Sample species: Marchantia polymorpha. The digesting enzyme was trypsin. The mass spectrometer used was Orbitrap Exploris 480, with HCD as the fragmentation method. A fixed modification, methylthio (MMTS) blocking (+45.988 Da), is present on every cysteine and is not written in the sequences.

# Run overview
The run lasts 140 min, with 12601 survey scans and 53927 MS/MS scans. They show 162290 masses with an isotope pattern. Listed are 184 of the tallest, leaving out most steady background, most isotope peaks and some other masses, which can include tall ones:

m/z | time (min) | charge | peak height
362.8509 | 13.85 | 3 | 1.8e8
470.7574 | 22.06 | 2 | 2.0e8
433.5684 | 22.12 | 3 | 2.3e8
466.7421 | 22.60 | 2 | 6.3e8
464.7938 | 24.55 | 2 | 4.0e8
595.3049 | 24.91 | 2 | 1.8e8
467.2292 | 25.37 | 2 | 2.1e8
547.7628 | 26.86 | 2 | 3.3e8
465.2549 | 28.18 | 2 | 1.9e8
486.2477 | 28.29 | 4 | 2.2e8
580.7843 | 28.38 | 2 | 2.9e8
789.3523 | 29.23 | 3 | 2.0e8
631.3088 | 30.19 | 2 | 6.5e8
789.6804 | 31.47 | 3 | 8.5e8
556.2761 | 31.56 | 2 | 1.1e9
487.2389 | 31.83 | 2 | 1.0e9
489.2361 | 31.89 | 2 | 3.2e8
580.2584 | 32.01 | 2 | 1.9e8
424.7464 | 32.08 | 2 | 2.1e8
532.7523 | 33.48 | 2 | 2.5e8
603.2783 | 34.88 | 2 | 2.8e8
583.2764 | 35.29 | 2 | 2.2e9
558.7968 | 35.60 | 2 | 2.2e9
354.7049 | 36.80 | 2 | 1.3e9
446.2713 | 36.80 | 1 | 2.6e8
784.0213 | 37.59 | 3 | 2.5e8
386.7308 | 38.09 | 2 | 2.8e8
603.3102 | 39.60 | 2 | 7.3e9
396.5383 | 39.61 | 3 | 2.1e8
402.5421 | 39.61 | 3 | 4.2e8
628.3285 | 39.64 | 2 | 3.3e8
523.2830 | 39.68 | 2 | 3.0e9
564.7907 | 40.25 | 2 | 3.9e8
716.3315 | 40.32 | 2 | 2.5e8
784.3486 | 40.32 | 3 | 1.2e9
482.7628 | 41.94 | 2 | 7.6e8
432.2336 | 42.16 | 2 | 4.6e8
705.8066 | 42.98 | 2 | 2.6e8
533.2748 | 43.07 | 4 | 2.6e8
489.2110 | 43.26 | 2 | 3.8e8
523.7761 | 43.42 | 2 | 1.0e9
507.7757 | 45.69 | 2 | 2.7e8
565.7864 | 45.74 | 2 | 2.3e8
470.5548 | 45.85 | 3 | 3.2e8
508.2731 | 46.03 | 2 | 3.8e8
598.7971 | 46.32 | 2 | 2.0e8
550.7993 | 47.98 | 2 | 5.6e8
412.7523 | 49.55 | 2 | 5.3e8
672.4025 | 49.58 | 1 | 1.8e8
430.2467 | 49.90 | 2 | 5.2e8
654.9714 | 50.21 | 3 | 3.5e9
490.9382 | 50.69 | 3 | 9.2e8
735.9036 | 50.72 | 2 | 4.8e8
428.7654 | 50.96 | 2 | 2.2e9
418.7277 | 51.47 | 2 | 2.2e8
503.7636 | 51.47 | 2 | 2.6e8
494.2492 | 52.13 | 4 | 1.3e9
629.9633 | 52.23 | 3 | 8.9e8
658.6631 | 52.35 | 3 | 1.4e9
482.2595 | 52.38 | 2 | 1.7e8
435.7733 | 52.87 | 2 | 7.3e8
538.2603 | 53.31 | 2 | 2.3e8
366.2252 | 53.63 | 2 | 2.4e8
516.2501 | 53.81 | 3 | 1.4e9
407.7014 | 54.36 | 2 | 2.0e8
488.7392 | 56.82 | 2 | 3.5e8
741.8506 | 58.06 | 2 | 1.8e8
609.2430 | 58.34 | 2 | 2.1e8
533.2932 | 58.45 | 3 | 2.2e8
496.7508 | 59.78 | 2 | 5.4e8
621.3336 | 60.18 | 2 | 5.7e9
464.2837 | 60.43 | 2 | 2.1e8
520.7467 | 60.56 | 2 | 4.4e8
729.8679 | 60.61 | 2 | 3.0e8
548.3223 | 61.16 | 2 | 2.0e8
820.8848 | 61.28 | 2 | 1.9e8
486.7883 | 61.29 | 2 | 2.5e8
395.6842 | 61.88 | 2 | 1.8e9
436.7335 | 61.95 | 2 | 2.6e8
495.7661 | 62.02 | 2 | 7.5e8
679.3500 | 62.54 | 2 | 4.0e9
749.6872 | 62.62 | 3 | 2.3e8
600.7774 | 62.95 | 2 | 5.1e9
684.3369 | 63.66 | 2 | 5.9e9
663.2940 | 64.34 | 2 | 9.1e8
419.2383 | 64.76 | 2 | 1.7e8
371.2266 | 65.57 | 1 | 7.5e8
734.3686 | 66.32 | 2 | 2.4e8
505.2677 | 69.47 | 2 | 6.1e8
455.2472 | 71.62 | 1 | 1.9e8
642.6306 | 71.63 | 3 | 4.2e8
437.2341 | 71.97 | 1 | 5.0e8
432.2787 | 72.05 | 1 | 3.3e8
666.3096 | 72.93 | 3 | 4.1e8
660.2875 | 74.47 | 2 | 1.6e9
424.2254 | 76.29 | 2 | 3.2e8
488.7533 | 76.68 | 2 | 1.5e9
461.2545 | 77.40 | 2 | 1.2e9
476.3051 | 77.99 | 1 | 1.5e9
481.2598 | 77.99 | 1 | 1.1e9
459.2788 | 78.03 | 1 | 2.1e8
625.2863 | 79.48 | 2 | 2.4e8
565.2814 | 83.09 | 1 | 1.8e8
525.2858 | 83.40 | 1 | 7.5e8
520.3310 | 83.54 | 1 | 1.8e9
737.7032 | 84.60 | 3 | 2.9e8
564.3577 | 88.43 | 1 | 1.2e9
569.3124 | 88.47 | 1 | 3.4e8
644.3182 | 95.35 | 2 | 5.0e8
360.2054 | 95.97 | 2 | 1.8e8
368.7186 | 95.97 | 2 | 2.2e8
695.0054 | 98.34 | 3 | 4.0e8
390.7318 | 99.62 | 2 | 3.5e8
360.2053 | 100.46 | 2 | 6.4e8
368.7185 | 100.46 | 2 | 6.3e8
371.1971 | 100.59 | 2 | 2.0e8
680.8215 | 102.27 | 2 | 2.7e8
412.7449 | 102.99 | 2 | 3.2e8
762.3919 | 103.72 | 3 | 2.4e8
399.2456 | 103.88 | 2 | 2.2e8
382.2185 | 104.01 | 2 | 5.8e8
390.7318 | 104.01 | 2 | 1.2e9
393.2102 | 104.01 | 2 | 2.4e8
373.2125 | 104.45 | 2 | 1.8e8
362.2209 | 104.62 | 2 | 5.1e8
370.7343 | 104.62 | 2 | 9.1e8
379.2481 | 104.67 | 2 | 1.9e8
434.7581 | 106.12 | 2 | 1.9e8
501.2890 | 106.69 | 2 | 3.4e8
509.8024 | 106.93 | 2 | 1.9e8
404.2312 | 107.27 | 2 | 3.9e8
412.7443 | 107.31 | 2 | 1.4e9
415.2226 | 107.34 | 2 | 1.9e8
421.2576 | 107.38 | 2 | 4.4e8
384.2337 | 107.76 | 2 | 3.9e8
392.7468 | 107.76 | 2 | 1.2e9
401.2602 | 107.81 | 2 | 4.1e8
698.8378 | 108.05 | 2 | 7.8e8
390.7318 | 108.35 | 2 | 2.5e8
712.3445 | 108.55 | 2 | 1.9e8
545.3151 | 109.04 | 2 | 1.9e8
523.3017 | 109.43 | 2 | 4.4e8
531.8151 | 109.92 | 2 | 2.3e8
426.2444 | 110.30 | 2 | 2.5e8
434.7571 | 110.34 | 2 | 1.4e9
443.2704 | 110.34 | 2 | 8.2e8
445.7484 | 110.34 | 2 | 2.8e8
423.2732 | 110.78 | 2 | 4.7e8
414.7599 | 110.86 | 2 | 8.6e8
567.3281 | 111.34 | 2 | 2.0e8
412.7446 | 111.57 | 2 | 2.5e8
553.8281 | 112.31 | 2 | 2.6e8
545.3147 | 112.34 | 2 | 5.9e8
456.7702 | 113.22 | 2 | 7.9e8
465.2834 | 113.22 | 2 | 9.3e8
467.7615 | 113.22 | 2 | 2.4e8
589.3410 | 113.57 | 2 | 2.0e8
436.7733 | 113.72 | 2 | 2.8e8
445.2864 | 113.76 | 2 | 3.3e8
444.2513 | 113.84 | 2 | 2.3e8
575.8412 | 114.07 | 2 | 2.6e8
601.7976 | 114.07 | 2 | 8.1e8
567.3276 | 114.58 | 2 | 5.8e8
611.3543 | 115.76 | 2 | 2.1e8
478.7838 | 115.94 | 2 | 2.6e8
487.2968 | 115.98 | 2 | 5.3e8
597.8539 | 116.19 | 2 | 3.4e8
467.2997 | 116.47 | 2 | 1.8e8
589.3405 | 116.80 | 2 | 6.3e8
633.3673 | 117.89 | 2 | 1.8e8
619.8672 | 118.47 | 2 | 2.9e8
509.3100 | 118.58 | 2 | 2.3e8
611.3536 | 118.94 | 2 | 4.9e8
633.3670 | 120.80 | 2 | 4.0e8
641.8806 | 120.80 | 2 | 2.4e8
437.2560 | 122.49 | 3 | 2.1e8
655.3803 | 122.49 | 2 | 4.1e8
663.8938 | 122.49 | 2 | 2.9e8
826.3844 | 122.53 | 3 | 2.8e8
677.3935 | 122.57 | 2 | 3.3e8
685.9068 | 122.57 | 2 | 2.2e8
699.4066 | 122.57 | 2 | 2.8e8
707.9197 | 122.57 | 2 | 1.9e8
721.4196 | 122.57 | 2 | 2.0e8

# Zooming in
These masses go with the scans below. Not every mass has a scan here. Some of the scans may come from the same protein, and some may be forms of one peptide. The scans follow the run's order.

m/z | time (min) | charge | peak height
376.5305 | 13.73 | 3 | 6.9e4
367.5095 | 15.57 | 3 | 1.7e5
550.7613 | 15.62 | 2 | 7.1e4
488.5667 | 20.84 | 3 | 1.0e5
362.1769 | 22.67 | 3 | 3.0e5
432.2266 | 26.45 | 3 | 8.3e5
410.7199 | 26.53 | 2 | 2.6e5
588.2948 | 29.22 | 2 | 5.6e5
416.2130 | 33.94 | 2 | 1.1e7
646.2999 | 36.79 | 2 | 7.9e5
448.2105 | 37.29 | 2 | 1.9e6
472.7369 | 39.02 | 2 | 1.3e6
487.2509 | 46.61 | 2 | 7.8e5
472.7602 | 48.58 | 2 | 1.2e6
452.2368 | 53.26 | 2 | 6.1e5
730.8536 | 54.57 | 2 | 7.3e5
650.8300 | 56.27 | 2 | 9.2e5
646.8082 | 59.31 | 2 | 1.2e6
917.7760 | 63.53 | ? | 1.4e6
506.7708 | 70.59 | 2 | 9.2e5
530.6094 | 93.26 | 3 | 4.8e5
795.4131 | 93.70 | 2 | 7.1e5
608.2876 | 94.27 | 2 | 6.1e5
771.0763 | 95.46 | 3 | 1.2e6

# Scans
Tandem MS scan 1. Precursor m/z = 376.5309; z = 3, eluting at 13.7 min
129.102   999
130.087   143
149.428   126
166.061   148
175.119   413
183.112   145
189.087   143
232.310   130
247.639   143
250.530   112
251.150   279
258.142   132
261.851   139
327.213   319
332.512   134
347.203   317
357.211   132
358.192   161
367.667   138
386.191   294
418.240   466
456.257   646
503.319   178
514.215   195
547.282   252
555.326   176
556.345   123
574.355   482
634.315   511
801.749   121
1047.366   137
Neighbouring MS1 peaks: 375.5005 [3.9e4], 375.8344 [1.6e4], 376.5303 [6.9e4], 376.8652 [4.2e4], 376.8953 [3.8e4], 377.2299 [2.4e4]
Labelled peaks: 175.119 -> y1; 247.639 -> b4++; 347.203 -> y3; 357.211 -> b3; 386.191 -> y7++; 418.240 -> y4; 547.282 -> y5; 634.315 -> y6
Shortlist:
1. DKLHSEAATR | confident, 99%
From: Clp R domain-containing protein (AXG93_3988s1100, A0A176VLV1)

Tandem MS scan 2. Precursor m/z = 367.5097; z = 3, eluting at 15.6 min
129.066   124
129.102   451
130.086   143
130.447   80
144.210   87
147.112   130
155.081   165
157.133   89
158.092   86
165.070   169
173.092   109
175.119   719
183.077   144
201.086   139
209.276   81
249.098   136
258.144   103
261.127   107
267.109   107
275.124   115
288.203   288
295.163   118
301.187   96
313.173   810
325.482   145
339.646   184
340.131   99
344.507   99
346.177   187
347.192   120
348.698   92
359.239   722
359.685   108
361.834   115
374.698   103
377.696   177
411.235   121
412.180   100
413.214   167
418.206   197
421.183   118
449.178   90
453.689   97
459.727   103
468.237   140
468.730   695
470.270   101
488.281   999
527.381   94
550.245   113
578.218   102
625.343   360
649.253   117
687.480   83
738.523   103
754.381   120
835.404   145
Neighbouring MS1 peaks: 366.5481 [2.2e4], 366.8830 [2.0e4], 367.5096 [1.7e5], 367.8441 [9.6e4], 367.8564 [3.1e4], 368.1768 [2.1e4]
Labelled peaks: 158.092 -> y1-NH3; 173.092 -> int(AE-CO); 175.119 -> y1; 183.077 -> int(AE-H2O); 201.086 -> int(AE); 249.098 -> int(EH-H2O); 267.109 -> int(EH); 288.203 -> y2; 313.173 -> y5++; 346.177 -> prec-CH4SO+++; 359.239 -> y3; 361.834 -> prec-NH3+++; 377.696 -> y6++; 412.180 -> b4-CH4SO; 413.214 -> y7++; 468.237 -> y8-H2O++; 468.730 -> y8-NH3++; 470.270 -> y4-H2O; 488.281 -> y4; 625.343 -> y5; 754.381 -> y6
Shortlist:
1. M[Oxidation]QAEHEALR | confident, 99%
From: AAA+ ATPase domain-containing protein (Mp_3g01020, A0AAF6AW37)

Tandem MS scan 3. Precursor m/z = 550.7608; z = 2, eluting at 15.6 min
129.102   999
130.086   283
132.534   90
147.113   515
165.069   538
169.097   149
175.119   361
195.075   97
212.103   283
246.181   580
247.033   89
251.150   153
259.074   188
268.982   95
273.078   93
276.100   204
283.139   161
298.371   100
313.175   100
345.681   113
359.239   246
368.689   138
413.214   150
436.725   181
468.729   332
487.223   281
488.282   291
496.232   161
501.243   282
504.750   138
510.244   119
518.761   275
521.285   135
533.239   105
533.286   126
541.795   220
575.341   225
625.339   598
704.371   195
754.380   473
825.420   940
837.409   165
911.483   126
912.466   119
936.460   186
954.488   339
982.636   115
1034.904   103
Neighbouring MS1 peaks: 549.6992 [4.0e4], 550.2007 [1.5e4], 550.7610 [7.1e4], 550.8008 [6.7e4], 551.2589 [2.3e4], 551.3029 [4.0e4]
Same neutral mass as scan 2, in a different charge state and at about the same time. Recurring here: that scan's y1, y3, y4, y5, y5++, y6 and y7++.
Labelled peaks: 175.119 -> y1; 212.103 -> b2-CH4SO; 259.074 -> b2-NH3; 276.100 -> b2; 283.139 -> b3-CH4SO; 313.175 -> y5++; 359.239 -> y3; 368.689 -> y6-H2O++; 413.214 -> y7++; 468.729 -> y8-NH3++; 488.282 -> y4; 518.761 -> prec-CH4SO++; 625.339 -> y5; 754.380 -> y6; 825.420 -> y7
Shortlist:
1. M[Oxidation]QAEHEALR | confident, 99%
From: AAA+ ATPase domain-containing protein (Mp_3g01020, A0AAF6AW37)

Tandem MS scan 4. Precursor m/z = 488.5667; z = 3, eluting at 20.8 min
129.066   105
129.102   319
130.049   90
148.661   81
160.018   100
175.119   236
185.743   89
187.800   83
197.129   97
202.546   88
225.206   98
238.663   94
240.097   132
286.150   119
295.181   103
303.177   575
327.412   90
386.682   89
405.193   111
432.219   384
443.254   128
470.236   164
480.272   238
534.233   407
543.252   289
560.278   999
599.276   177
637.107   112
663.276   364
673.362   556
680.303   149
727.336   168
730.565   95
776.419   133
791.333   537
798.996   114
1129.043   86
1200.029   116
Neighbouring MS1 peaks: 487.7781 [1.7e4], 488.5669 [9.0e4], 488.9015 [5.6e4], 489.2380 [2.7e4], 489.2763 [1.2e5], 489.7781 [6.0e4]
Labelled peaks: 175.119 -> y1; 286.150 -> y2-NH3; 303.177 -> y2; 405.193 -> b3; 432.219 -> y3; 470.236 -> b4-CH4SO; 534.233 -> b4; 543.252 -> y4-NH3; 560.278 -> y4; 599.276 -> b5-CH4SO; 663.276 -> b5; 673.362 -> y5; 727.336 -> b6-CH4SO; 791.333 -> b6
Shortlist:
1. RM[Oxidation]TEEQIQEQR | confident, 99%
From: AAA+ ATPase domain-containing protein (Mp_3g01020, A0AAF6AW37)

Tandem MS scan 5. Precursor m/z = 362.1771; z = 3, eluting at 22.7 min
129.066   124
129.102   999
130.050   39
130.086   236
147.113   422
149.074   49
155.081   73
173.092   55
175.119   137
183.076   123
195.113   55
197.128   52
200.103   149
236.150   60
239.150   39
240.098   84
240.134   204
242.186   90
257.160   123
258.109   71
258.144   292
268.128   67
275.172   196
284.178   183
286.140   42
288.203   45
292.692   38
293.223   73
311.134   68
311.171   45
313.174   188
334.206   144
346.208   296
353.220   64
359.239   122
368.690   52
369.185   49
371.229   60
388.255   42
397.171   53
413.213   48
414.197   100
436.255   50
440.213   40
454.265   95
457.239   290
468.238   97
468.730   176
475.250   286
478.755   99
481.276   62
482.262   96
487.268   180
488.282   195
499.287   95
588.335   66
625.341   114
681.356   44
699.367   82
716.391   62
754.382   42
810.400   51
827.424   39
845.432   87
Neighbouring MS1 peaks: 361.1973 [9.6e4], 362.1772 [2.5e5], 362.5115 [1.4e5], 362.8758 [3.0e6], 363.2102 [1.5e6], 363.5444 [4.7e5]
Against scan 3, the neutral mass is about 16.00 Da lighter. The peaks in common include that scan's y1, y3, y4, y5, y5++, y6 and y7++.
Labelled peaks: 175.119 -> y1; 288.203 -> y2; 313.174 -> y5++; 359.239 -> y3; 368.690 -> y6-H2O++; 369.185 -> y6-NH3++; 413.213 -> y7++; 468.238 -> y8-H2O++; 468.730 -> y8-NH3++; 488.282 -> y4; 625.341 -> y5; 754.382 -> y6
Shortlist:
1. MQAEHEALR | confident, 99%
From: AAA+ ATPase domain-containing protein (Mp_3g01020, A0AAF6AW37)

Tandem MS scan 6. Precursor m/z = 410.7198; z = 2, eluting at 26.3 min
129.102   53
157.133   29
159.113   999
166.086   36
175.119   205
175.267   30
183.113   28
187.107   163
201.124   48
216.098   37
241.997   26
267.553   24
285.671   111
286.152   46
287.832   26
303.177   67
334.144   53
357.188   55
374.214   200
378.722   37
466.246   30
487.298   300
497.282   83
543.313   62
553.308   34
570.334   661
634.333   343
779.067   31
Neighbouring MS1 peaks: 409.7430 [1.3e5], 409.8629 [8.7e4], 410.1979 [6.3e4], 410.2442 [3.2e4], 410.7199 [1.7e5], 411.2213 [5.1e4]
Labelled peaks: 159.113 -> a2; 175.119 -> y1; 187.107 -> b2; 286.152 -> y2-NH3; 303.177 -> y2; 334.144 -> b3; 357.188 -> y3-NH3; 374.214 -> y3; 378.722 -> prec-CH4SO++; 487.298 -> y4; 570.334 -> y5-CH4SO; 634.333 -> y5
Shortlist:
1. SVM[Oxidation]LAQR | confident, 99%
From: Clp R domain-containing protein (AXG93_3988s1100, A0A176VLV1)

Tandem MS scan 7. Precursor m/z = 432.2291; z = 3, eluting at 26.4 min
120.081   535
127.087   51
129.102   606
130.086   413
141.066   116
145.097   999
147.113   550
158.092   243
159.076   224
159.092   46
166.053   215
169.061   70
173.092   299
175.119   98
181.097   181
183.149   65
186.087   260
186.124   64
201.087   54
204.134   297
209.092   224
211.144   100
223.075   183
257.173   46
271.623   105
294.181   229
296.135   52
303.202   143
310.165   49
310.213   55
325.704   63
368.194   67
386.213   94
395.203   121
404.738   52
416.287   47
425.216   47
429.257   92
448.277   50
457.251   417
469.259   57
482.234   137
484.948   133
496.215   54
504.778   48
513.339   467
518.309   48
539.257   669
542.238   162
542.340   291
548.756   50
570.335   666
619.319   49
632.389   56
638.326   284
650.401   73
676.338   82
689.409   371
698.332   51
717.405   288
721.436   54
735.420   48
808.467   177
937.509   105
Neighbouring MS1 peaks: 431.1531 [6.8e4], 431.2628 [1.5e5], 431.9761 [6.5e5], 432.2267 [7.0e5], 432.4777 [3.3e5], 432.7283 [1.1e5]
Labelled peaks: 129.102 -> y1-H2O; 130.086 -> y1-NH3; 145.097 -> a2; 147.113 -> y1; 173.092 -> b2; 186.124 -> y2-H2O; 204.134 -> y2; 257.173 -> y5++; 296.135 -> int(SAH); 303.202 -> y3; 310.213 -> int(PLV); 325.704 -> y6++; 404.738 -> y8++; 416.287 -> y4; 469.259 -> y9++; 504.778 -> y10++; 513.339 -> y5; 650.401 -> y6; 721.436 -> y7; 808.467 -> y8; 937.509 -> y9
Shortlist:
1. TANAESAHPLVGK | confident, 99%
From: Uncharacterized protein (AXG93_412s1300, A0A176VPL9)

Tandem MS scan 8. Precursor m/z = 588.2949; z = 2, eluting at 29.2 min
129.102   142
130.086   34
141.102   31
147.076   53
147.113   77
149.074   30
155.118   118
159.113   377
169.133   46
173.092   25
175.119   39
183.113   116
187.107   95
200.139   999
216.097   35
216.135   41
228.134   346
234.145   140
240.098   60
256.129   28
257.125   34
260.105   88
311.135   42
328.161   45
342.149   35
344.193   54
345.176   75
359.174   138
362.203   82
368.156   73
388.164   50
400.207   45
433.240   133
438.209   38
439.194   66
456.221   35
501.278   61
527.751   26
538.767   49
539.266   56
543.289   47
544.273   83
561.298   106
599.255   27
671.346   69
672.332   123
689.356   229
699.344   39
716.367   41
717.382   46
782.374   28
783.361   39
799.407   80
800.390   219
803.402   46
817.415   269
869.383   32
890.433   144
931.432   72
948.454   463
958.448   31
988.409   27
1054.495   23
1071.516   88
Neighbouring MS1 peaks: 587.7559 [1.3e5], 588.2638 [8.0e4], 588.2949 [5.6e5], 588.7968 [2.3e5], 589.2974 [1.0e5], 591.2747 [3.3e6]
Labelled peaks: 129.102 -> y1-H2O; 130.086 -> y1-NH3; 147.113 -> y1; 200.139 -> a2; 216.097 -> int(QS); 216.135 -> y2-H2O; 228.134 -> b2; 234.145 -> y2; 257.125 -> int(QQ); 260.105 -> int(MQ); 328.161 -> int(QQA); 342.149 -> b3-NH3; 344.193 -> y3-H2O; 359.174 -> b3; 362.203 -> y3; 388.164 -> int(MQQ); 400.207 -> y7-H2O++; 433.240 -> y4; 456.221 -> int(QQQA); 543.289 -> y5-H2O; 544.273 -> y5-NH3; 561.298 -> y5; 671.346 -> y6-H2O; 672.332 -> y6-NH3; 689.356 -> y6; 799.407 -> y7-H2O; 800.390 -> y7-NH3; 817.415 -> y7; 931.432 -> y8-NH3; 948.454 -> y8
Shortlist:
1. NLMQQQAQSK | confident, 99%
From: AAA+ ATPase domain-containing protein (Mp_3g01020, A0AAF6AW37)

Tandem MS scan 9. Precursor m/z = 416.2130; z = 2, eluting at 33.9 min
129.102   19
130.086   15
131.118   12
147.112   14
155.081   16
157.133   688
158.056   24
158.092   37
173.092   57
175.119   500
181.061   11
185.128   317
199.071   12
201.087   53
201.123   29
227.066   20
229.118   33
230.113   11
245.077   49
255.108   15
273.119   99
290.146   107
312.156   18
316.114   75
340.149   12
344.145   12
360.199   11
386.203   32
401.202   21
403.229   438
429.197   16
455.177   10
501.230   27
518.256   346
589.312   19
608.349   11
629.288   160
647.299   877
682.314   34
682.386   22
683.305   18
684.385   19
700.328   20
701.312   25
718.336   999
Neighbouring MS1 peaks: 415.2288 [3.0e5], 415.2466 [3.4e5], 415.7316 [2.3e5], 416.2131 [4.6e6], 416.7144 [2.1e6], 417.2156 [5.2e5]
Labelled peaks: 157.133 -> a2; 158.092 -> y1-NH3; 173.092 -> int(AE-CO); 175.119 -> y1; 185.128 -> b2; 201.087 -> int(AE); 201.123 -> int(DI-CO); 227.066 -> int(ED-H2O); 229.118 -> int(DI); 245.077 -> int(ED); 273.119 -> y2-NH3; 290.146 -> y2; 316.114 -> int(AED); 344.145 -> int(DID); 386.203 -> y3-NH3; 401.202 -> a4; 403.229 -> y3; 429.197 -> b4; 501.230 -> y4-NH3; 518.256 -> y4; 629.288 -> y5-H2O; 647.299 -> y5; 700.328 -> y6-H2O; 701.312 -> y6-NH3; 718.336 -> y6
Shortlist:
1. LAEDIDR | confident, 99%
From: AAA+ ATPase domain-containing protein (AXG93_2090s1200, A0A176W9Q2)

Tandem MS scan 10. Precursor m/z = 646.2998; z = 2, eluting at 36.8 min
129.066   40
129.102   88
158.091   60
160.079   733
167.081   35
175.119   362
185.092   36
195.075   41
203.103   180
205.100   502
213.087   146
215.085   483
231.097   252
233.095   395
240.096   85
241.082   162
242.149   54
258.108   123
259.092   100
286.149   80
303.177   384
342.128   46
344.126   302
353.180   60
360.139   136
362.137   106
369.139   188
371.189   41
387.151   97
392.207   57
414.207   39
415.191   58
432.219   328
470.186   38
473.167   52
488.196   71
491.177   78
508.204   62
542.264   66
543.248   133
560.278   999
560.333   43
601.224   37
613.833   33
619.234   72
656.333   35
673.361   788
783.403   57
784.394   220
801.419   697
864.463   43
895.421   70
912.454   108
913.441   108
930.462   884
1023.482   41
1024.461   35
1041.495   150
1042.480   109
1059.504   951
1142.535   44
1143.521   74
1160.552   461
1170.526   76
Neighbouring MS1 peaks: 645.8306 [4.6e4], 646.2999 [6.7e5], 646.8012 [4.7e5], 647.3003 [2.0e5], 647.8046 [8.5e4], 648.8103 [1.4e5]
Compared with scan 4, this peptide measures about 172.09 Da lighter. Recurring here: that scan's y1, y2, y3, y4 and y5. Moved by the same mass: scan 4's b3 to 233.095 (b2 here), b4 to 362.137 (b3 here), b5 to 491.177 (b4 here), b6 to 619.234 (b5 here).
Labelled peaks: 158.091 -> y1-NH3; 175.119 -> y1; 203.103 -> int(TE-CO); 205.100 -> a2; 213.087 -> int(TE-H2O); 215.085 -> b2-H2O; 231.097 -> int(TE); 233.095 -> b2; 240.096 -> int(EQ-H2O); 241.082 -> int(EE-H2O); 242.149 -> int(QI); 258.108 -> int(EQ); 259.092 -> int(EE); 286.149 -> y2-NH3; 303.177 -> y2; 342.128 -> int(TEE-H2O); 344.126 -> b3-H2O; 353.180 -> int(EQI-H2O); 360.139 -> int(TEE); 362.137 -> b3; 369.139 -> int(EEQ-H2O); 371.189 -> int(EQI); 387.151 -> int(EEQ); 392.207 -> y6-H2O++; 414.207 -> y3-H2O; 415.191 -> y3-NH3; 432.219 -> y3; 473.167 -> b4-H2O; 488.196 -> int(TEEQ); 491.177 -> b4; 542.264 -> y4-H2O; 543.248 -> y4-NH3; 560.278 -> y4; 601.224 -> b5-H2O; 619.234 -> b5; 656.333 -> y5-NH3; 673.361 -> y5; 783.403 -> y6-H2O; 784.394 -> y6-NH3; 801.419 -> y6; 912.454 -> y7-H2O; 913.441 -> y7-NH3; 930.462 -> y7; 1041.495 -> y8-H2O; 1042.480 -> y8-NH3; 1059.504 -> y8; 1142.535 -> y9-H2O; 1143.521 -> y9-NH3; 1160.552 -> y9
Shortlist:
1. MTEEQIQEQR | confident, 99%
From: AAA+ ATPase domain-containing protein (Mp_3g01020, A0AAF6AW37)

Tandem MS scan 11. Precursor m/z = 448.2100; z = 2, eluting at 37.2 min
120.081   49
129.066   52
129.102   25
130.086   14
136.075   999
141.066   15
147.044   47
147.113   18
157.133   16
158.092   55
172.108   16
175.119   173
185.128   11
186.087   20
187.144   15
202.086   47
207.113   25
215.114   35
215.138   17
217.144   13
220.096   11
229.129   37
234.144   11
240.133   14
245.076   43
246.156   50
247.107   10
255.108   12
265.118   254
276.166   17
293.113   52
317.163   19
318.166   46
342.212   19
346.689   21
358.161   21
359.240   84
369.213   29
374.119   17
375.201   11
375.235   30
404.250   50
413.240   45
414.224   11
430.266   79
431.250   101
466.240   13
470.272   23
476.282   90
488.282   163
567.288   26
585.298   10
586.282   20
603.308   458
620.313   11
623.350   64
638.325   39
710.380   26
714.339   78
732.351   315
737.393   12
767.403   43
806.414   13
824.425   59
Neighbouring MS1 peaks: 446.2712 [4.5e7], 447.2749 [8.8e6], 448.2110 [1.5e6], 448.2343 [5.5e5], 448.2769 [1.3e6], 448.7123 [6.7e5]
Labelled peaks: 136.075 -> imm(Y); 157.133 -> int(LA-CO); 158.092 -> y1-NH3; 175.119 -> y1; 185.128 -> int(LA); 229.129 -> y2-NH3; 245.076 -> int(ED); 246.156 -> y2; 265.118 -> a2; 293.113 -> b2; 342.212 -> y3-NH3; 358.161 -> int(DEL); 359.240 -> y3; 374.119 -> int(EDE); 470.272 -> y4-H2O; 488.282 -> y4; 585.298 -> y5-H2O; 586.282 -> y5-NH3; 603.308 -> y5; 714.339 -> y6-H2O; 732.351 -> y6
Shortlist:
1. YEDELAR | confident, 99%
From: AAA+ ATPase domain-containing protein (Mp_3g01020, A0AAF6AW37)

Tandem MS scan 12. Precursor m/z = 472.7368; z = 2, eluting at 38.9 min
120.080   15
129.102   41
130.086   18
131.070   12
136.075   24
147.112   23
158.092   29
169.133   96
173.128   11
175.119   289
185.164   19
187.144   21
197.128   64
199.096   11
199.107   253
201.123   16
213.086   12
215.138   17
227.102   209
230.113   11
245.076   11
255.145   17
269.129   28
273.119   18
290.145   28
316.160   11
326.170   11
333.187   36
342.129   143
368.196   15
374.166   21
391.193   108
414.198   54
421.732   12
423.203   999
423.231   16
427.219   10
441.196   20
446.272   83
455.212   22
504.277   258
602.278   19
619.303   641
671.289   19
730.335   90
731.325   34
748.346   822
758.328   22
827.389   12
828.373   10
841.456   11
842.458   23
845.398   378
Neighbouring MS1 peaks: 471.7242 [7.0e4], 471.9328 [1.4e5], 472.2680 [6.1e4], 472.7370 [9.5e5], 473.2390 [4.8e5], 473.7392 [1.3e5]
Labelled peaks: 158.092 -> y1-NH3; 169.133 -> a2; 175.119 -> y1; 187.144 -> int(LT-CO); 197.128 -> b2; 199.107 -> int(PE-CO); 215.138 -> int(LT); 227.102 -> int(PE); 245.076 -> int(ED); 273.119 -> y2-NH3; 290.145 -> y2; 326.170 -> b3; 342.129 -> int(PED); 374.166 -> y3-NH3; 391.193 -> y3; 414.198 -> y7-H2O++; 423.203 -> y7++; 441.196 -> b4; 455.212 -> int(PEDL); 504.277 -> y4; 602.278 -> y5-NH3; 619.303 -> y5; 671.289 -> int(PEDLTD); 730.335 -> y6-H2O; 731.325 -> y6-NH3; 748.346 -> y6; 827.389 -> y7-H2O; 828.373 -> y7-NH3; 845.398 -> y7
Shortlist:
1. VPEDLTDR | confident, 99%
From: CTLH domain-containing protein (AXG93_392s1340, A0A176WRY7)

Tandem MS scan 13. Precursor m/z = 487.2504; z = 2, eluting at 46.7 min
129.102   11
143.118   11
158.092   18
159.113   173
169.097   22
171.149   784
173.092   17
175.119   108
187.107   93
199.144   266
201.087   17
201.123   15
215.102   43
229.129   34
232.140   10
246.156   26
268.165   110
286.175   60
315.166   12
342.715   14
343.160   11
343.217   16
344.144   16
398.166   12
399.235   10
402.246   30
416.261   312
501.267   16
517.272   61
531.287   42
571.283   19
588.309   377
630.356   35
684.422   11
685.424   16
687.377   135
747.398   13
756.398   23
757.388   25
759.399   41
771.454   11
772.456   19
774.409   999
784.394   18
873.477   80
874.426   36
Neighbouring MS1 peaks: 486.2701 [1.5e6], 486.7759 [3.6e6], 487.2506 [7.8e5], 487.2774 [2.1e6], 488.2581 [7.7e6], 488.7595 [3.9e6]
Labelled peaks: 158.092 -> y1-NH3; 175.119 -> y1; 187.107 -> a2; 215.102 -> b2; 232.140 -> y2; 344.144 -> b3; 402.246 -> y4; 517.272 -> y5; 630.356 -> y6; 759.399 -> y7; 874.426 -> y8
Shortlist:
1. VDEIDAVGR | fairly confident, 90%
From: AAA+ ATPase domain-containing protein (AXG93_2090s1200, A0A176W9Q2)

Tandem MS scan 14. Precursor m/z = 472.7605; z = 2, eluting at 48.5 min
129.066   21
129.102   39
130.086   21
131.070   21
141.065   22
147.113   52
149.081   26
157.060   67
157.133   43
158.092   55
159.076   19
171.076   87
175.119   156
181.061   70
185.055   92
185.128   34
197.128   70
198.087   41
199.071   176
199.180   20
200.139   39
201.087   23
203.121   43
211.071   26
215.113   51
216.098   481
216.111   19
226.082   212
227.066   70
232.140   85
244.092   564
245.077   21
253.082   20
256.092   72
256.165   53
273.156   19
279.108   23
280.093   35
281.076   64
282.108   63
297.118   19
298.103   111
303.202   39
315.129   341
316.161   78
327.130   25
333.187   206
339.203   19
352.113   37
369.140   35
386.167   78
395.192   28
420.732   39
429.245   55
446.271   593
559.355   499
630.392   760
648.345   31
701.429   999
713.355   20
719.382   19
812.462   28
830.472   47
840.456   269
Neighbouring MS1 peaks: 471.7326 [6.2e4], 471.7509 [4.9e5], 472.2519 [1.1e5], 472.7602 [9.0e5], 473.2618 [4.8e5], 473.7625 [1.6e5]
Labelled peaks: 141.065 -> int(TG-H2O); 157.133 -> int(AI-CO); 158.092 -> y1-NH3; 159.076 -> int(TG); 175.119 -> y1; 185.128 -> int(AI); 201.087 -> int(EA); 215.113 -> y2-NH3; 216.098 -> a2; 226.082 -> b2-H2O; 227.066 -> b2-NH3; 232.140 -> y2; 244.092 -> b2; 256.165 -> int(AAI); 297.118 -> b3-H2O; 298.103 -> b3-NH3; 315.129 -> b3; 316.161 -> y3-NH3; 333.187 -> y3; 369.140 -> b4-NH3; 386.167 -> b4; 429.245 -> y4-NH3; 446.271 -> y4; 559.355 -> y5; 630.392 -> y6; 701.429 -> y7; 812.462 -> y8-H2O; 830.472 -> y8
Shortlist:
1. NEAAILTGR | confident, 99%
From: AAA+ ATPase domain-containing protein (AXG93_2090s1200, A0A176W9Q2)

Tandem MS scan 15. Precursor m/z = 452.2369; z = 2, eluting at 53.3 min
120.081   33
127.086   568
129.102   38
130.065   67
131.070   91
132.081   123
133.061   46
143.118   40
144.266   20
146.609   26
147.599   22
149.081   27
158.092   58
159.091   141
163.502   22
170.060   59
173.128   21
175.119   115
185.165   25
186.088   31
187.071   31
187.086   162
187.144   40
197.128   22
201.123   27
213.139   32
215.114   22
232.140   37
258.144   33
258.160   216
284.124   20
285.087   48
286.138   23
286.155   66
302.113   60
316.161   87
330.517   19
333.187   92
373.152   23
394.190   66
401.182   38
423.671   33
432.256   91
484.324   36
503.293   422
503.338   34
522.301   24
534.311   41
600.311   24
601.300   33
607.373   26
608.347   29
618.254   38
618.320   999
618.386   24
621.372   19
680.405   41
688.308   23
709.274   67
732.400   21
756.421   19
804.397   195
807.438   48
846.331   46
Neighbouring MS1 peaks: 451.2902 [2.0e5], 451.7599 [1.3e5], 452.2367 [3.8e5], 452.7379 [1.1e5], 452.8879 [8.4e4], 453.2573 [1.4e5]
Labelled peaks: 158.092 -> y1-NH3; 159.091 -> imm(W); 173.128 -> int(VT-CO); 175.119 -> y1; 187.071 -> int(DA); 201.123 -> int(VT); 215.114 -> y2-NH3; 232.140 -> y2; 258.144 -> int(VTG); 258.160 -> a2; 286.138 -> int(DAV); 286.155 -> b2; 302.113 -> int(WD); 316.161 -> y3-NH3; 333.187 -> y3; 373.152 -> int(WDA); 394.190 -> y7-NH3++; 401.182 -> b3; 432.256 -> y4; 503.293 -> y5; 600.311 -> y6-H2O; 618.320 -> y6; 804.397 -> y7
Shortlist:
1. VWDAVTGR | confident, 99%
From: CTLH domain-containing protein (AXG93_392s1340, A0A176WRY7)

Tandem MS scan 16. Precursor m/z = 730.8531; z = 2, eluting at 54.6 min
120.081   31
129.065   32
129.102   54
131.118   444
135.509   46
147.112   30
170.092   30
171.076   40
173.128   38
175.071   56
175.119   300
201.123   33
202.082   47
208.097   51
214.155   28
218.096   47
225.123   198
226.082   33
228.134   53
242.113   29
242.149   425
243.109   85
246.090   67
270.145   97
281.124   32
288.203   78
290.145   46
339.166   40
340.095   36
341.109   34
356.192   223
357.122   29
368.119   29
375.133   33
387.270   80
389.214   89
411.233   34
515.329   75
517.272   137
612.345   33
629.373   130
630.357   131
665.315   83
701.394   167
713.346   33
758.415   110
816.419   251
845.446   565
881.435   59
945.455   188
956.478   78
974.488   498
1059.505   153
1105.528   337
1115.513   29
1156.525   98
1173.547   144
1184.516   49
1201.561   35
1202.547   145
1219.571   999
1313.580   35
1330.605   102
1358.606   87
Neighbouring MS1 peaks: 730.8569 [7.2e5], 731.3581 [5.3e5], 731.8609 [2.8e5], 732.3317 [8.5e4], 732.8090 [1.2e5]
Labelled peaks: 175.071 -> b2; 175.119 -> y1; 270.145 -> b3-H2O; 290.145 -> y2; 389.214 -> y3; 517.272 -> y4; 612.345 -> y5-H2O; 630.357 -> y5; 701.394 -> y6; 816.419 -> y7; 945.455 -> y8; 1059.505 -> y9; 1156.525 -> y10-NH3; 1173.547 -> y10
Shortlist:
1. SSLNNEDALQVDR | confident, 99%
From: ABC-type xenobiotic transporter (AXG93_2550s1470, A0A176VLG8)
Probably co-isolated: LQNMESENQVLR (2+), giving 242.149 -> b2; 288.203 -> y2; 356.192 -> b3; 387.270 -> y3; 515.329 -> y4; 629.373 -> y5; 758.415 -> y6; 845.446 -> y7; 974.488 -> y8; 1105.528 -> y9; 1219.571 -> y10

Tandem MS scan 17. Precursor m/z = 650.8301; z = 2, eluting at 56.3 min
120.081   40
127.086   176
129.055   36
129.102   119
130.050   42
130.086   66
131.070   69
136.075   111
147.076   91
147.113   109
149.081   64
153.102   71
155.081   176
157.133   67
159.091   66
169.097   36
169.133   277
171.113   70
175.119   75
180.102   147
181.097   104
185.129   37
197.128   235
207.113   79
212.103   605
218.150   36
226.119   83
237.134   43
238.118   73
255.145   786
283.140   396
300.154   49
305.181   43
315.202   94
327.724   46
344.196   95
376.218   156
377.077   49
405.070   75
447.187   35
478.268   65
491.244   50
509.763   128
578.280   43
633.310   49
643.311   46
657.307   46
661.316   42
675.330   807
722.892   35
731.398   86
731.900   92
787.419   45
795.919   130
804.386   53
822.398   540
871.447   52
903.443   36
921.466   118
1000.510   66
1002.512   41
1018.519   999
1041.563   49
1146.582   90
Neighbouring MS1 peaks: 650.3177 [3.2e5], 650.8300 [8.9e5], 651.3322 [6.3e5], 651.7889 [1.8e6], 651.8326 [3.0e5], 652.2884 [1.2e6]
Labelled peaks: 120.081 -> imm(F); 127.086 -> a2; 129.102 -> y1-H2O; 130.086 -> y1-NH3; 147.113 -> y1; 155.081 -> b2; 169.097 -> int(AP); 169.133 -> int(PV-CO); 197.128 -> int(PV); 212.103 -> b3; 226.119 -> int(PGA); 255.145 -> a4; 283.140 -> b4; 305.181 -> y3; 344.196 -> int(PVF); 376.218 -> y4; 447.187 -> int(FPSD); 491.244 -> y5; 509.763 -> y10++; 578.280 -> y6; 643.311 -> int(PVFPSD); 675.330 -> y7; 804.386 -> y8-H2O; 822.398 -> y8; 921.466 -> y9; 1000.510 -> y10-H2O; 1018.519 -> y10; 1146.582 -> y12
Shortlist:
1. GPGAPVFPSDAGTK | confident, 99%
From: TLC domain-containing protein (AXG93_1160s1060, A0A176VLH3)

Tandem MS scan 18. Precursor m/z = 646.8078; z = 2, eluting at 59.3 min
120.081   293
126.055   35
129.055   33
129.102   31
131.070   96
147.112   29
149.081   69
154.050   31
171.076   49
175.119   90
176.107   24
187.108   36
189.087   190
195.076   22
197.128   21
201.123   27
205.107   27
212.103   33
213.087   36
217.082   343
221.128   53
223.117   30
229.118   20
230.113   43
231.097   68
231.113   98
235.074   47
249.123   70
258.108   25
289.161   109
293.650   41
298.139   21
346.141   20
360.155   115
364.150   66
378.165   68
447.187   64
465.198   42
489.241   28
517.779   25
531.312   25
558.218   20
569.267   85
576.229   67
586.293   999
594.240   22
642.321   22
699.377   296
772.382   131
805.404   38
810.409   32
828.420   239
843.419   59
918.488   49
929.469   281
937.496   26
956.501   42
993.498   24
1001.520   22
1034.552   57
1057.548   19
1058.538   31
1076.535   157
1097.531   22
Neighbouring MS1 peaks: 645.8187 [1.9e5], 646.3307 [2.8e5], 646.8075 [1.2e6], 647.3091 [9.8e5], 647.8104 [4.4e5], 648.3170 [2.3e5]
Labelled peaks: 120.081 -> imm(F); 175.119 -> y1; 189.087 -> a2; 213.087 -> int(TE-H2O); 217.082 -> b2; 221.128 -> int(FT-CO); 231.097 -> int(TE); 231.113 -> int(FT-H2O); 249.123 -> int(FT); 289.161 -> y2; 293.650 -> y5++; 298.139 -> int(PAE); 346.141 -> b3-H2O; 360.155 -> int(EFT-H2O); 364.150 -> b3; 378.165 -> int(EFT); 447.187 -> b4-H2O; 465.198 -> b4; 489.241 -> y4; 569.267 -> y5-NH3; 576.229 -> b5-H2O; 586.293 -> y5; 594.240 -> b5; 699.377 -> y6; 810.409 -> y7-H2O; 828.420 -> y7; 929.469 -> y8; 1076.535 -> y9
Shortlist:
1. SEFTEIPAENR | confident, 99%
From: AAA+ ATPase domain-containing protein (AXG93_2090s1200, A0A176W9Q2)

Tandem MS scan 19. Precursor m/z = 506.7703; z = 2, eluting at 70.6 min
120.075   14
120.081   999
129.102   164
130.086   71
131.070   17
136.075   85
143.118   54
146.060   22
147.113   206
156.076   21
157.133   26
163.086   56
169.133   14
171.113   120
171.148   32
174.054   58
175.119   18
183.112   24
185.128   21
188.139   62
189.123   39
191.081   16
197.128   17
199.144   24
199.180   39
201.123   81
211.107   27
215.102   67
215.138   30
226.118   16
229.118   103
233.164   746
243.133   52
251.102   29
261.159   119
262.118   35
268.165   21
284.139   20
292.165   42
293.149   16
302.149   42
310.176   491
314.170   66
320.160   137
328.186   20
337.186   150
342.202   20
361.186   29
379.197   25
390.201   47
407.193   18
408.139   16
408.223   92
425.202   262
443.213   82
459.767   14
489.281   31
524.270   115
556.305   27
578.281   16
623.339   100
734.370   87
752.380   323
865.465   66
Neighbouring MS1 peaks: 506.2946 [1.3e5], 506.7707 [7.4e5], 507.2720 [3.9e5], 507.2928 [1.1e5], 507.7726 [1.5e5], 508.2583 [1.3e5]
Labelled peaks: 120.081 -> imm(F); 129.102 -> y1-H2O; 130.086 -> y1-NH3; 136.075 -> imm(Y); 147.113 -> y1; 171.148 -> int(VV-CO); 199.144 -> int(VV); 201.123 -> int(EV-CO); 211.107 -> int(EV-H2O); 215.102 -> int(VD); 215.138 -> int(IE-CO); 229.118 -> int(EV); 233.164 -> a2; 243.133 -> int(IE); 261.159 -> b2; 292.165 -> y2-H2O; 293.149 -> y2-NH3; 310.176 -> y2; 314.170 -> int(VVD); 328.186 -> int(EVV); 342.202 -> int(IEV); 390.201 -> b3; 407.193 -> y3-H2O; 425.202 -> y3; 443.213 -> int(EVVD); 524.270 -> y4; 623.339 -> y5; 734.370 -> y6-H2O; 752.380 -> y6; 865.465 -> y7
Shortlist:
1. FIEVVDYK | confident, 99%
From: AAA+ ATPase domain-containing protein (Mp_3g01020, A0AAF6AW37)

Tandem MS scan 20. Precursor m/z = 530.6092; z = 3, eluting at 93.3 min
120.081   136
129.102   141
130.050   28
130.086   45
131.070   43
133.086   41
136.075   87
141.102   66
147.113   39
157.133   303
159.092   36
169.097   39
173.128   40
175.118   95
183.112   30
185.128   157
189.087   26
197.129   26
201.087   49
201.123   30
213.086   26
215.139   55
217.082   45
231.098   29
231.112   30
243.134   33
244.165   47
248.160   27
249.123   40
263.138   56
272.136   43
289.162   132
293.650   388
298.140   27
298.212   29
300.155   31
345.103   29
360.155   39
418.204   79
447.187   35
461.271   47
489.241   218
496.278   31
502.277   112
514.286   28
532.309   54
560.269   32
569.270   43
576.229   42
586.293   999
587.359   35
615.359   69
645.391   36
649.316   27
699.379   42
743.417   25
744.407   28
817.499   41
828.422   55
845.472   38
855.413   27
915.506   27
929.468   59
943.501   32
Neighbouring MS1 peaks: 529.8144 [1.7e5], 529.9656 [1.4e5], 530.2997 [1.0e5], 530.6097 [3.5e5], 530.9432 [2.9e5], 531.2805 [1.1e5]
Relative to scan 18, this peptide measures about 297.20 Da heavier. The peaks in common include scan 18's y1, y2, y4, y5, y5++, y6, y7 and y8. Moved by the same mass: that scan's b2 to 514.286 (b5 here).
Labelled peaks: 120.081 -> imm(F); 141.102 -> int(PA-CO); 157.133 -> a2; 169.097 -> int(PA); 173.128 -> int(LS-CO); 175.118 -> y1; 183.112 -> int(LS-H2O); 185.128 -> b2; 189.087 -> int(SE-CO); 201.087 -> int(AE); 201.123 -> int(LS); 213.086 -> int(TE-H2O); 215.139 -> int(EI-CO); 217.082 -> int(SE); 231.098 -> int(TE); 231.112 -> int(FT-H2O); 243.134 -> int(EI); 249.123 -> int(FT); 272.136 -> y2-NH3; 289.162 -> y2; 293.650 -> y5++; 298.140 -> int(PAE); 298.212 -> b3; 418.204 -> y3; 489.241 -> y4; 496.278 -> b5-H2O; 514.286 -> b5; 569.270 -> y5-NH3; 586.293 -> y5; 699.379 -> y6; 828.422 -> y7; 929.468 -> y8
Shortlist:
1. AILSEFTEIPAENR | confident, 99%
From: AAA+ ATPase domain-containing protein (AXG93_2090s1200, A0A176W9Q2)

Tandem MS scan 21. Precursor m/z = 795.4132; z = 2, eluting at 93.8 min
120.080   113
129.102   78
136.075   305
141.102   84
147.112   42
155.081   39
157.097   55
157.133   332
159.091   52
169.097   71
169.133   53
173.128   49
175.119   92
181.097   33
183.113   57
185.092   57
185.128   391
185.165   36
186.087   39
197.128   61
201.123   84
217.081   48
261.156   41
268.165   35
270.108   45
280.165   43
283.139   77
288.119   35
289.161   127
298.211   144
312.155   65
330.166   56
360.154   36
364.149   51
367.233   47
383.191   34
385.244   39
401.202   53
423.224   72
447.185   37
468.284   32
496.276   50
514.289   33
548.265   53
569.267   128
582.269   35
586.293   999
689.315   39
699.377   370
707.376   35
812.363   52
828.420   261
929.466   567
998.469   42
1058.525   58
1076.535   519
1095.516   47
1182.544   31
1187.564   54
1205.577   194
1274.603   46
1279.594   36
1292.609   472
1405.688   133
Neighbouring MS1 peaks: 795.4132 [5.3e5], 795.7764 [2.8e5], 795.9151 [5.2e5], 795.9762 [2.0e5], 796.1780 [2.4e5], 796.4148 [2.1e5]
Same neutral mass as scan 20, in a different charge state and at about the same time. Shared peaks include that scan's b3, b5, y1, y2, y5, y6, y7 and y8.
Labelled peaks: 120.080 -> imm(F); 141.102 -> int(PA-CO); 157.133 -> a2; 169.097 -> int(PA); 173.128 -> int(LS-CO); 175.119 -> y1; 183.113 -> int(LS-H2O); 185.128 -> b2; 201.123 -> int(LS); 217.081 -> int(SE); 289.161 -> y2; 298.211 -> b3; 312.155 -> int(LSE-H2O); 330.166 -> int(LSE); 364.149 -> int(SEF); 367.233 -> b4-H2O; 385.244 -> b4; 496.276 -> b5-H2O; 514.289 -> b5; 569.267 -> y5-NH3; 586.293 -> y5; 699.377 -> y6; 828.420 -> y7; 929.466 -> y8; 1058.525 -> y9-H2O; 1076.535 -> y9; 1187.564 -> y10-H2O; 1205.577 -> y10; 1274.603 -> y11-H2O; 1292.609 -> y11; 1405.688 -> y12
Shortlist:
1. AILSEFTEIPAENR | confident, 99%
From: AAA+ ATPase domain-containing protein (AXG93_2090s1200, A0A176W9Q2)

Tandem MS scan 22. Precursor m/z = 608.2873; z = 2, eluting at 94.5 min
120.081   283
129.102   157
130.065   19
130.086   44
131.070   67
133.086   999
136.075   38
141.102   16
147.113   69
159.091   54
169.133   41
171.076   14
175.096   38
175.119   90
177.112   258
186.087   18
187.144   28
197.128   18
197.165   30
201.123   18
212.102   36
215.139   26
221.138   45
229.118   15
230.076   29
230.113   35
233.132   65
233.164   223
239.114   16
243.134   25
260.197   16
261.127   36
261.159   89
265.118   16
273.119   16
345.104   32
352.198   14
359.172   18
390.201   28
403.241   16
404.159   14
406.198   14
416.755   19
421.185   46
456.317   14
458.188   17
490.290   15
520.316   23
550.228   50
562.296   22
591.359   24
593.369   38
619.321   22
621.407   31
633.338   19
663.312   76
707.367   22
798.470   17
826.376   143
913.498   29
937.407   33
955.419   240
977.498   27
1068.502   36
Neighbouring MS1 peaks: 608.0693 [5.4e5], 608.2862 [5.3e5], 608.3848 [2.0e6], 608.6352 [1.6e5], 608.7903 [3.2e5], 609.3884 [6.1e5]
Labelled peaks: 120.081 -> imm(F); 136.075 -> imm(Y); 175.119 -> y1; 233.164 -> a2; 261.159 -> b2; 273.119 -> y2-NH3; 390.201 -> b3; 404.159 -> y3-NH3; 406.198 -> int(LEY); 421.185 -> y3; 550.228 -> y4; 663.312 -> y5; 826.376 -> y6; 937.407 -> y7-H2O; 955.419 -> y7; 1068.502 -> y8
Shortlist:
1. FLEYLEMDR | confident, 99%
From: AAA+ ATPase domain-containing protein (AXG93_2090s1200, A0A176W9Q2)

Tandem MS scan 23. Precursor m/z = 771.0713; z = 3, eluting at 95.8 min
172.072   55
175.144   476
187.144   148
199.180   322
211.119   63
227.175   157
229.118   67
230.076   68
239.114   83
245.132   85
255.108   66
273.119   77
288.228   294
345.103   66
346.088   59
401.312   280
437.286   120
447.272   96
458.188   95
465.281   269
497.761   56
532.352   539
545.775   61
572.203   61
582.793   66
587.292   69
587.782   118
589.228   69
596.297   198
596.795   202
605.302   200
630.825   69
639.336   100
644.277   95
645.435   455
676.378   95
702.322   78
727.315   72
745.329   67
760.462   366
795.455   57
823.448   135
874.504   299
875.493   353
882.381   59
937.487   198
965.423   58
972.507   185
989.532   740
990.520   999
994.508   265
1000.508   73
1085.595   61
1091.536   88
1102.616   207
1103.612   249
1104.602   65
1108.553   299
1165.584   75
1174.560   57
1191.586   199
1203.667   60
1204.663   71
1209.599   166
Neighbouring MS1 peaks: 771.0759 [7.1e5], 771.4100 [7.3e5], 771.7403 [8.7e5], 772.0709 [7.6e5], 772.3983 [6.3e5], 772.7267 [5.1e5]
Labelled peaks: none made
Shortlist: unidentified

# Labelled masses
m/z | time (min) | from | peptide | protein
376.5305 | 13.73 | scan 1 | DKLHSEAATR | Clp R domain-containing protein (A0A176VLV1)
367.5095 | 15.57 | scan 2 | M[Oxidation]QAEHEALR | AAA+ ATPase domain-containing protein (A0AAF6AW37)
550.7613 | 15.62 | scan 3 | M[Oxidation]QAEHEALR | AAA+ ATPase domain-containing protein (A0AAF6AW37)
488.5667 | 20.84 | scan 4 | RM[Oxidation]TEEQIQEQR | AAA+ ATPase domain-containing protein (A0AAF6AW37)
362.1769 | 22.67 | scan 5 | MQAEHEALR | AAA+ ATPase domain-containing protein (A0AAF6AW37)
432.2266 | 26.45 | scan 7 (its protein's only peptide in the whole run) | TANAESAHPLVGK | Uncharacterized protein (A0A176VPL9) (rests on one peptide)
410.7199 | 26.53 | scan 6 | SVM[Oxidation]LAQR | Clp R domain-containing protein (A0A176VLV1)
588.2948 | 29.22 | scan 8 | NLMQQQAQSK | AAA+ ATPase domain-containing protein (A0AAF6AW37)
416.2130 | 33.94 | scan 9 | LAEDIDR | AAA+ ATPase domain-containing protein (A0A176W9Q2)
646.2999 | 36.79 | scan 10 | MTEEQIQEQR | AAA+ ATPase domain-containing protein (A0AAF6AW37)
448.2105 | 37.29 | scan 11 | YEDELAR | AAA+ ATPase domain-containing protein (A0AAF6AW37)
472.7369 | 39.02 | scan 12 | VPEDLTDR | CTLH domain-containing protein (A0A176WRY7)
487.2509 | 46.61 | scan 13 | VDEIDAVGR | AAA+ ATPase domain-containing protein (A0A176W9Q2)
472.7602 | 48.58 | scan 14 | NEAAILTGR | AAA+ ATPase domain-containing protein (A0A176W9Q2)
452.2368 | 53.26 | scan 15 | VWDAVTGR | CTLH domain-containing protein (A0A176WRY7)
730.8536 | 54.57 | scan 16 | SSLNNEDALQVDR | ABC-type xenobiotic transporter (A0A176VLG8)
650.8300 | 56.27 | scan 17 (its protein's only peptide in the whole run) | GPGAPVFPSDAGTK | TLC domain-containing protein (A0A176VLH3) (rests on one peptide)
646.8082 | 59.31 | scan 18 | SEFTEIPAENR | AAA+ ATPase domain-containing protein (A0A176W9Q2)
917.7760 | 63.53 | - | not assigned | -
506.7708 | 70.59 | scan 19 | FIEVVDYK | AAA+ ATPase domain-containing protein (A0AAF6AW37)
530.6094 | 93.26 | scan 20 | AILSEFTEIPAENR | AAA+ ATPase domain-containing protein (A0A176W9Q2)
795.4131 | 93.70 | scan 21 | AILSEFTEIPAENR | AAA+ ATPase domain-containing protein (A0A176W9Q2)
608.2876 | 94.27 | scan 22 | FLEYLEMDR | AAA+ ATPase domain-containing protein (A0A176W9Q2)
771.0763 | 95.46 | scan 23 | not assigned | -

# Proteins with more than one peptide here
- Scans 1 and 6: 2 peptides of Clp R domain-containing protein (AXG93_3988s1100, A0A176VLV1). These scans cover residues 138-144 and 264-273 of its 1012 residues.
- Scans 2, 3, 4, 5, 8, 10, 11 and 19: 6 peptides of AAA+ ATPase domain-containing protein (Mp_3g01020, A0AAF6AW37). These scans cover residues 140-149, 155-161, 164-172, 194-204 and 603-610 of its 625 residues.
- Scans 9, 13, 14, 18, 20, 21 and 22: 6 peptides of AAA+ ATPase domain-containing protein (AXG93_2090s1200, A0A176W9Q2). These scans cover residues 108-116, 336-344, 452-460, 626-632 and 676-689 of its 698 residues.
- Scans 12 and 15: 2 peptides of CTLH domain-containing protein (AXG93_392s1340, A0A176WRY7). These scans cover residues 492-499 and 789-796 of its 1184 residues.